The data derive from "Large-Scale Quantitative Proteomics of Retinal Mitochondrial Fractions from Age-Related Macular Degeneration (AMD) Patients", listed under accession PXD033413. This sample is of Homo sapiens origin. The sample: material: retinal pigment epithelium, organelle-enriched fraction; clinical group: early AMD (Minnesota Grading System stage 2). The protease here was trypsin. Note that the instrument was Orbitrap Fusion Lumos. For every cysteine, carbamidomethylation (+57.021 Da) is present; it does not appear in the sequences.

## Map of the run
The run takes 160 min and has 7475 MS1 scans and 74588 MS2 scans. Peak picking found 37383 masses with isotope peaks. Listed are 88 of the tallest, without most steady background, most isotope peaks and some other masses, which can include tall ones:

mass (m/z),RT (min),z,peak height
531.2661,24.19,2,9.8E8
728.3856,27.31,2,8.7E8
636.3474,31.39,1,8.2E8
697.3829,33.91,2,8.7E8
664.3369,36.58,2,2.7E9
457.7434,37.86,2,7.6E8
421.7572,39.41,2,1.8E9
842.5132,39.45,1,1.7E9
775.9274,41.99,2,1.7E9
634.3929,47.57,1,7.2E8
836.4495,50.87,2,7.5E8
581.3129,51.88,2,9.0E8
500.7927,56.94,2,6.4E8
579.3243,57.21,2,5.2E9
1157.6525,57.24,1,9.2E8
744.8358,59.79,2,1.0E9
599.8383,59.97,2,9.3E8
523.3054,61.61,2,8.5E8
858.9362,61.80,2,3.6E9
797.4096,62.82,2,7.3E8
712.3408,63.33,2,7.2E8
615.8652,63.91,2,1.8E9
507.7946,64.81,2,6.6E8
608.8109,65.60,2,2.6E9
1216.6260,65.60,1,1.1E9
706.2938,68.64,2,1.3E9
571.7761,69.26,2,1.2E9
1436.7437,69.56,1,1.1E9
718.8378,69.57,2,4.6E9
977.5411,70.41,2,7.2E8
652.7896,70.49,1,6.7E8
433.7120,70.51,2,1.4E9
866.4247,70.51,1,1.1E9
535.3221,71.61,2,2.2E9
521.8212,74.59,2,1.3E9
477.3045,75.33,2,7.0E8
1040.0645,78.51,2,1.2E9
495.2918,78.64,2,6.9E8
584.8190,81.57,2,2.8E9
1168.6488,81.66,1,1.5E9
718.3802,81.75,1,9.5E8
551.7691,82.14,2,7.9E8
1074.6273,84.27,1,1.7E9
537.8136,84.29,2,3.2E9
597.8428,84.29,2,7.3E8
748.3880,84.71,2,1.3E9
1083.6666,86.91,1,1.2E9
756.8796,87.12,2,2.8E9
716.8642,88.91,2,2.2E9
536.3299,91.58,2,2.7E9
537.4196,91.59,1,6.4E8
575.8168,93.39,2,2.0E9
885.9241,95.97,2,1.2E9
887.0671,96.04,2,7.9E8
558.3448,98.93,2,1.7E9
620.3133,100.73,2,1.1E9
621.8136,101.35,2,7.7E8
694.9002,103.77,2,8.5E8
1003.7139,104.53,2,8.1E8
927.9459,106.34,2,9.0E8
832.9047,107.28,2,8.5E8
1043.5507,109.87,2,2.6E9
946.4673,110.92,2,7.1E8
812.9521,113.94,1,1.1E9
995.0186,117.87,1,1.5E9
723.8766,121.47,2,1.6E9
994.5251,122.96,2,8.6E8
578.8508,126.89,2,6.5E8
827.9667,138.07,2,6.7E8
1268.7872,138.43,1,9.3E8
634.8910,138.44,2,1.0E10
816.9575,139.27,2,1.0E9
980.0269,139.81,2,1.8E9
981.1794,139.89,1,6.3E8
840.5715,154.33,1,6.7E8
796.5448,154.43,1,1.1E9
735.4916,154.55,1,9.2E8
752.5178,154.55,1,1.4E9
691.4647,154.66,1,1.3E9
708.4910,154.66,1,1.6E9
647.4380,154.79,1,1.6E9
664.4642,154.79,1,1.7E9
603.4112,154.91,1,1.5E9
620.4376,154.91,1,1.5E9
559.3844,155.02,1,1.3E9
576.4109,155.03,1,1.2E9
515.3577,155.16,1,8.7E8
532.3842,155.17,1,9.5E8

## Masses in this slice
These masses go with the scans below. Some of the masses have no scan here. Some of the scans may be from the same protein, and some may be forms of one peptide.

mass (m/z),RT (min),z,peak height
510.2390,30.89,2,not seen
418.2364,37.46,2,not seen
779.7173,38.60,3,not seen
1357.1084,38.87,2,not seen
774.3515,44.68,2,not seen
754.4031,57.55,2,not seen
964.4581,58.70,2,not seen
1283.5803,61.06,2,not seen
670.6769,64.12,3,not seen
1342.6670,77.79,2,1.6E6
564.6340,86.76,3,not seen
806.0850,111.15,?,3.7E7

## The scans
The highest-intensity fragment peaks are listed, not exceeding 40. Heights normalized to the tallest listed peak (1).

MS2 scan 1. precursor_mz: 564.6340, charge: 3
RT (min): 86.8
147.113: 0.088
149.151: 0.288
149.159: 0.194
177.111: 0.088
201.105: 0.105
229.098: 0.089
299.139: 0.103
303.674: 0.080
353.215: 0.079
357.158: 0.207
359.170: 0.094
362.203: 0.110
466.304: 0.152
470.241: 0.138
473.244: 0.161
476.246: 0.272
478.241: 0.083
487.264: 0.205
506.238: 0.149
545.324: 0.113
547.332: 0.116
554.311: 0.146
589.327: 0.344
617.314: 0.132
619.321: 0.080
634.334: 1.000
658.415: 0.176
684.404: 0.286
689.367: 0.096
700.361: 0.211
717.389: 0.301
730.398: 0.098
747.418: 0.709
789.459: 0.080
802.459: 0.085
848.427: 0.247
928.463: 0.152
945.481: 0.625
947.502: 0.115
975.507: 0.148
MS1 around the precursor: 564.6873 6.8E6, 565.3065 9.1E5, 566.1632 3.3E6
Fragment assignments:
147.113 y1 +K
362.203 y3 +TN
476.246 y4 +N
589.327 y5 +I
717.389 y6 +Q
848.427 y7 +M
945.481 y8 +P
473.244 y8++
487.264 b4
634.334 b5 +F
747.418 b6 +L
975.507 b8 +PM
700.361 y6-NH3
928.463 y8-NH3
470.241 b4-NH3
617.314 b5-NH3
730.398 b6-NH3
201.105 int(PM-CO)
229.098 int(PM)
357.158 int(PMQ)
359.170 int(PFN)
506.238 int(PFNF)
619.321 int(PFNFL)
Putative IDs:
1. KPFNFLPMQINTNK 0.99
From: Pericentriolar material 1 protein (PCM1, Q15154)

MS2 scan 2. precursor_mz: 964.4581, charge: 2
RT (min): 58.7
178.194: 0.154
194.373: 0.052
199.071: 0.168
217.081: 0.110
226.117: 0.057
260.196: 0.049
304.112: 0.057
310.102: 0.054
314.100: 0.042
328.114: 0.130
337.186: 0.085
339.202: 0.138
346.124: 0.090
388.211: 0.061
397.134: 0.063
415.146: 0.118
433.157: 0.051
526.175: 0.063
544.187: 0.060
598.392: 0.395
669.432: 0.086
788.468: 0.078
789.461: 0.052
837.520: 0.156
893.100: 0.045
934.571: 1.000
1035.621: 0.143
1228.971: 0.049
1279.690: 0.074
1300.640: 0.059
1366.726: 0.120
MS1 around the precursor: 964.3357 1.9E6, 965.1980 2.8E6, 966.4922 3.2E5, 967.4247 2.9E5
Fragment assignments:
260.196 y2 +IK
598.392 y5 +PQL
669.432 y6 +A
837.520 y8 +PA
934.571 y9 +P
1035.621 y10 +T
1279.690 y12 +DE
1366.726 y13 +S
217.081 b2 +ES
346.124 b3 +E
433.157 b4 +S
199.071 b2-H2O
328.114 b3-H2O
415.146 b4-H2O
544.187 b5-H2O
226.117 int(PQ)
304.112 int(SES)
337.186 int(PPAA)
339.202 int(PQL)
Putative IDs:
1. ESESESDETPPAAPQLIK 0.99
From: H/ACA ribonucleoprotein complex subunit DKC1 (DKC1, O60832)

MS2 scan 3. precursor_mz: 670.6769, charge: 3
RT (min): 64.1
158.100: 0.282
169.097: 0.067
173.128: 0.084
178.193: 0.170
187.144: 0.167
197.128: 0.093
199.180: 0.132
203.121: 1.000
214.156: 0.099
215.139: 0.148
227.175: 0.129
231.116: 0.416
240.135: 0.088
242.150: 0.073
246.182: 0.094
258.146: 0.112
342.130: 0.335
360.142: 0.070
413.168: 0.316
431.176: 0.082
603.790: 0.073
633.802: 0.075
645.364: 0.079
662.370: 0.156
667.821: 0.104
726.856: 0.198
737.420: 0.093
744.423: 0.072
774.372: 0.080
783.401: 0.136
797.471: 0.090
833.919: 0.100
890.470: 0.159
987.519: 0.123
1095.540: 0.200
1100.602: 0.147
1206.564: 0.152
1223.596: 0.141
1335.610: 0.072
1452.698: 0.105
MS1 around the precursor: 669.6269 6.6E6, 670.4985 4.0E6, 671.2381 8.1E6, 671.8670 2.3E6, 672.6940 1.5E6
Fragment assignments:
246.182 y2 +VK
197.128 y3++ +F
737.420 y6 +SKE
1095.540 y9 +NDE
1223.596 y10 +Q
1452.698 y12 +TQ
726.856 y12++
783.401 y13++ +L
833.919 y14++ +T
890.470 y15++ +L
231.116 b2 +MV
1206.564 y10-NH3
603.790 y10-NH3++
667.821 y11-NH3++
203.121 a2
187.144 int(LT-CO)
215.139 int(LT)
240.135 int(KE-H2O)
258.146 int(KE)
Putative IDs:
1. MVLTLTQQNDESKEFVK 0.99
From: Pericentriolar material 1 protein (PCM1, Q15154)

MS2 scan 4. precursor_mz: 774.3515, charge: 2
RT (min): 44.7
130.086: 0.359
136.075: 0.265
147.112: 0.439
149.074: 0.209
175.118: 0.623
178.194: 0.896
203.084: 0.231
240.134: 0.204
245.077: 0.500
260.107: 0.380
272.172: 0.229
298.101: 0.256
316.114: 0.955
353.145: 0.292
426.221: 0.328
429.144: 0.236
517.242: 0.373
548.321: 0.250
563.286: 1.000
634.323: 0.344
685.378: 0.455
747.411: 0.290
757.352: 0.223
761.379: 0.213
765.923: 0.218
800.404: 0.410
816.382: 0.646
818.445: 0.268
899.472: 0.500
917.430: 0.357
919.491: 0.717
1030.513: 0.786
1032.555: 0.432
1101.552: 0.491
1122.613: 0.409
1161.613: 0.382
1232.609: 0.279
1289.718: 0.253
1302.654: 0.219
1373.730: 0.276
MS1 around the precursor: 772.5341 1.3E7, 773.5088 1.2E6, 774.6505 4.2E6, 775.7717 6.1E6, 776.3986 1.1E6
Fragment assignments:
147.112 y1 +K
548.321 y4 +CLK
685.378 y5 +H
800.404 y6 +D
899.472 y7 +V
1030.513 y8 +M
1101.552 y9 +A
245.077 b2 +ED
316.114 b3 +A
130.086 y1-NH3
298.101 b3-H2O
429.144 b4-H2O
Putative IDs:
1. EDAMAMVDHCLKK 0.99
From: Matrin-3 (MATR3, P43243)
Likely co-fragmented peptide: MQKEITALAPSTMK/2 at m/z 774.91, with b2 260.107, b4 517.242, y5 563.286, y6 634.323, y8 818.445, y9 919.491, y11 1161.613

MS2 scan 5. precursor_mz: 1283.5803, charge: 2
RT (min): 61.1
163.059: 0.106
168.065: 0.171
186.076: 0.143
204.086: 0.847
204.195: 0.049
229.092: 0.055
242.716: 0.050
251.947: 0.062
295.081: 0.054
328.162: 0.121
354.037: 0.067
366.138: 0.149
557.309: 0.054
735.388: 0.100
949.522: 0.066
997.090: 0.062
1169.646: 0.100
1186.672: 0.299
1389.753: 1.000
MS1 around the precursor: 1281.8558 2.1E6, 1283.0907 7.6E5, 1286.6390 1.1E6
Fragment assignments:
229.092 b2 +NN
328.162 b3 +V
168.065 HexNAc-2H2O
186.076 HexNAc-H2O
204.086 HexNAc
366.138 HexHexNAc
1186.672 Y0
1389.753 Y1
Putative IDs:
1. NNVITLN[Glycan:HexNAc2Hex6]ITGK isolated at M+1 0.90
From: Beta-galactosidase (GLB1, P16278)

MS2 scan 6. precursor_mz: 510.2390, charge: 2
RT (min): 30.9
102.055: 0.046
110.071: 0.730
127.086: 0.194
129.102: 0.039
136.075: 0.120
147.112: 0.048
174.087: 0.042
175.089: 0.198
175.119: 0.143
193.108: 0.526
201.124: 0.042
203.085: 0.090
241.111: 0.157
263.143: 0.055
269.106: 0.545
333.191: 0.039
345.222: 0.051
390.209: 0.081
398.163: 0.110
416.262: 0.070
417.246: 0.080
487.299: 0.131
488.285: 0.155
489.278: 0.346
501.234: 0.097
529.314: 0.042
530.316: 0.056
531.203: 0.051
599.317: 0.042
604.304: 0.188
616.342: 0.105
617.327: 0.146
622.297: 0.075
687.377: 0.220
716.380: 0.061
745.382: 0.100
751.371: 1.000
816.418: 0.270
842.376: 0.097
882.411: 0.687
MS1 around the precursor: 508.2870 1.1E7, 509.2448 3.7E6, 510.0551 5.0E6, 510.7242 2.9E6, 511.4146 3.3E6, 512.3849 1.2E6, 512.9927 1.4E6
Fragment assignments:
175.119 y1 +R
390.209 y4 +ASG
489.278 y5 +V
604.304 y6 +D
751.371 y7 +F
882.411 y8 +M
269.106 b2 +HM
531.203 b4 +FD
398.163 b3-H2O
241.111 a2
501.234 p-H2O++
110.071 imm. H
Putative IDs:
1. HMFDVASGR 0.99
From: Spermatogenesis-associated protein 20 (SPATA20, Q8TB22)

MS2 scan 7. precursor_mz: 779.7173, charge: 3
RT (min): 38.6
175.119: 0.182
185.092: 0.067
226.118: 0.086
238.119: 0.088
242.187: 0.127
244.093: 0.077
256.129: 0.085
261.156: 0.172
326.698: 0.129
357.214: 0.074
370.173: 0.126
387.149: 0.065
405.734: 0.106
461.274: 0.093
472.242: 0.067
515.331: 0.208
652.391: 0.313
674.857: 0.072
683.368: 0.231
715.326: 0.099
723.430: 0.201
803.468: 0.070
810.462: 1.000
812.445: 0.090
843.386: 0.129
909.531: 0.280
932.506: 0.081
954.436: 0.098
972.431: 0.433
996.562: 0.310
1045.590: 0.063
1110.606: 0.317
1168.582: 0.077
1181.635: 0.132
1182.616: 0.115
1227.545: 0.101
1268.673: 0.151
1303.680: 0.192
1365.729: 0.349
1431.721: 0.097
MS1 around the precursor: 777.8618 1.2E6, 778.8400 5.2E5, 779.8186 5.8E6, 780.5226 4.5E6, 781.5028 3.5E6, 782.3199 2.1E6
Fragment assignments:
175.119 y1 +R
515.331 y4 +NLL
652.391 y5 +H
326.698 y5++
723.430 y6 +A
810.462 y7 +S
405.734 y7++
909.531 y8 +V
996.562 y9 +S
1110.606 y10 +N
1181.635 y11 +A
1268.673 y12 +S
1365.729 y13 +P
683.368 y13++
242.187 b2 +LK
357.214 b3 +D
472.242 b4 +D
715.326 b6 +QD
843.386 b8 +GA
972.431 b9 +E
1227.545 b12 +PSA
674.857 y13-NH3++
185.092 int(PS)
238.119 int(PSA-H2O)
244.093 int(DQ)
256.129 int(PSA)
370.173 int(PSAN)
Putative IDs:
1. LKDDQDGAEPSANSVSAHNLLR 0.99
From: Spermatogenesis-associated protein 20 (SPATA20, Q8TB22)

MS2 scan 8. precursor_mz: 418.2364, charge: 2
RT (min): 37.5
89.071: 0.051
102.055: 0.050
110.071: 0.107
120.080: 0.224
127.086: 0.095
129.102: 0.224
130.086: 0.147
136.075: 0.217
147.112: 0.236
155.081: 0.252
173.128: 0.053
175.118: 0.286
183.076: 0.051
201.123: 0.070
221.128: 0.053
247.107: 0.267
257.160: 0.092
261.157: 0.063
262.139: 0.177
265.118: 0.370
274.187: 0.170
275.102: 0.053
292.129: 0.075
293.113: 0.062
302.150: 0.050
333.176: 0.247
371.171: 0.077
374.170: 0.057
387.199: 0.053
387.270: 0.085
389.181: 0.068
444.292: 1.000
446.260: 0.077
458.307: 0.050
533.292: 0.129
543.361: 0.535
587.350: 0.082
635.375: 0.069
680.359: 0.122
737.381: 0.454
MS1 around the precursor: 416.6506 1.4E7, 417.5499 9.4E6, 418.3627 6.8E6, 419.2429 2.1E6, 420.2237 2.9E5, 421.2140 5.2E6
Fragment assignments:
175.118 y1 +R
274.187 y2 +V
387.270 y3 +I
444.292 y4 +G
543.361 y5 +V
293.113 b2 +EY
257.160 y2-NH3
275.102 b2-H2O
374.170 b3-H2O
102.055 a1
265.118 a2
136.075 imm. Y
Putative IDs:
1. EYVGIVR 0.99
From: H/ACA ribonucleoprotein complex subunit DKC1 (DKC1, O60832)

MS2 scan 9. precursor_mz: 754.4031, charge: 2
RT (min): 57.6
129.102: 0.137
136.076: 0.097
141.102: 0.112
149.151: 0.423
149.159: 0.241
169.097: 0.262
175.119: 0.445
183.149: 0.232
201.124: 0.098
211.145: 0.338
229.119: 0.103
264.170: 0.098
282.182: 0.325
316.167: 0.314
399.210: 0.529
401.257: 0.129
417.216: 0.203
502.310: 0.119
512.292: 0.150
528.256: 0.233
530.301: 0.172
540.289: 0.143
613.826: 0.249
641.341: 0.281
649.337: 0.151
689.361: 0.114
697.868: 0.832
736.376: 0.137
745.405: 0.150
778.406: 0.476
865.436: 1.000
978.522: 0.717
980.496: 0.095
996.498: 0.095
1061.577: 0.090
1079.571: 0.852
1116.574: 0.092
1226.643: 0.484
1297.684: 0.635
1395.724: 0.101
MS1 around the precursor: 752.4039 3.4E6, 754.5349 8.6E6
Fragment assignments:
175.119 y1 +R
399.210 y3 +SH
528.256 y4 +E
641.341 y5 +L
778.406 y6 +H
865.436 y7 +S
978.522 y8 +L
1079.571 y9 +T
540.289 y9++
1226.643 y10 +F
613.826 y10++
1297.684 y11 +A
649.337 y11++
697.868 y12++ +P
211.145 b2 +LP
282.182 b3 +A
530.301 b5 +FT
1061.577 y9-H2O
689.361 y12-NH3++
264.170 b3-H2O
512.292 b5-H2O
183.149 a2
502.310 a5
745.405 p-H2O++
141.102 int(PA-CO)
169.097 int(PA)
201.124 int(LS)
316.167 int(PAF)
417.216 int(PAFT)
Putative IDs:
1. LPAFTLSHLESHR 0.99
From: BOS complex subunit NCLN (NCLN, Q969V3)

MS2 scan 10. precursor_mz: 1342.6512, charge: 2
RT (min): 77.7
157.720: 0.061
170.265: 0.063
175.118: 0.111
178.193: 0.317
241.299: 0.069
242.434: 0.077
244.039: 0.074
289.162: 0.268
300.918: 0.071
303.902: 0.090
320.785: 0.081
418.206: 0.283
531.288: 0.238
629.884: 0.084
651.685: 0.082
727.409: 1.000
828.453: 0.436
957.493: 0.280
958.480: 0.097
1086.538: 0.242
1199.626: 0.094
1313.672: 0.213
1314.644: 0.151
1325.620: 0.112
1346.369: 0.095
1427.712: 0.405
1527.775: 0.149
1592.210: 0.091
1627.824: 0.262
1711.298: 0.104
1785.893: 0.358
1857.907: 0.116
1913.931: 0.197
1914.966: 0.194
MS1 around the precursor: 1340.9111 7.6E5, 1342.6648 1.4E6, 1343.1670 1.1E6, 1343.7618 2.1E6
Fragment assignments:
175.118 y1 +R
289.162 y2 +N
418.206 y3 +E
531.288 y4 +I
727.409 y6 +PV
828.453 y7 +T
957.493 y8 +E
1086.538 y9 +E
1199.626 y10 +L
1313.672 y11 +N
1427.712 y12 +N
1627.824 y14 +TV
1785.893 y16 +GT
1913.931 y18 +GA
Putative IDs:
1. IIEDGDGAGAGTTVNNLEETPVIENR 0.99
From: Pericentriolar material 1 protein (PCM1, Q15154)

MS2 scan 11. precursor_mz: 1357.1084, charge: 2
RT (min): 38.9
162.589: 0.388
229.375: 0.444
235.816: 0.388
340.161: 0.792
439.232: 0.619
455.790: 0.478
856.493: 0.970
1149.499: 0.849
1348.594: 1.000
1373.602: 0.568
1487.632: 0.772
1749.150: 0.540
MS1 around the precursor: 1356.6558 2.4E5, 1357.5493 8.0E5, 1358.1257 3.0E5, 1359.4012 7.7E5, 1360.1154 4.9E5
Fragment assignments:
1149.499 y10
1373.602 y12 +SH
1487.632 y13 +N
340.161 b3 +NPQ
439.232 b4 +V
1348.594 p-NH3++
Putative IDs:
1. NPQVASTWNEVNSHSNAQCVSNNR 0.60
From: Pericentriolar material 1 protein (PCM1, Q15154), if the peptide is right

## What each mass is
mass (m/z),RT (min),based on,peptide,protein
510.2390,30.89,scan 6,HMFDVASGR,SPATA20
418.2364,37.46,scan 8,EYVGIVR,DKC1
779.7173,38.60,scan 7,LKDDQDGAEPSANSVSAHNLLR,SPATA20
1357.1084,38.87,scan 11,NPQVASTWNEVNSHSNAQCVSNNR (uncertain),"PCM1, if the peptide is right"
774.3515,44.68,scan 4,EDAMAMVDHCLKK,MATR3
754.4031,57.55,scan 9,LPAFTLSHLESHR,NCLN
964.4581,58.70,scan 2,ESESESDETPPAAPQLIK,DKC1
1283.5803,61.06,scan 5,NNVITLN[Glycan:HexNAc2Hex6]ITGK isolated at M+1,GLB1
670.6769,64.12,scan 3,MVLTLTQQNDESKEFVK,PCM1
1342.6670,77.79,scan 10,IIEDGDGAGAGTTVNNLEETPVIENR,PCM1
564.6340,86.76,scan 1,KPFNFLPMQINTNK,PCM1
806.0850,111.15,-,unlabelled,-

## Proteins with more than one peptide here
- Scans 1, 3 and 10: 3 peptides of Pericentriolar material 1 protein (PCM1, Q15154). These scans cover residues 139-152, 1546-1571 and 1627-1643 of its 2024 residues. Scan 11 may belong here too.
- Scans 2 and 8: 2 peptides of H/ACA ribonucleoprotein complex subunit DKC1 (DKC1, O60832). These scans cover residues 152-158 and 450-467 of its 514 residues.
- Scans 6 and 7: 2 peptides of Spermatogenesis-associated protein 20 (SPATA20, Q8TB22). These scans cover residues 542-550 and 634-655 of its 786 residues.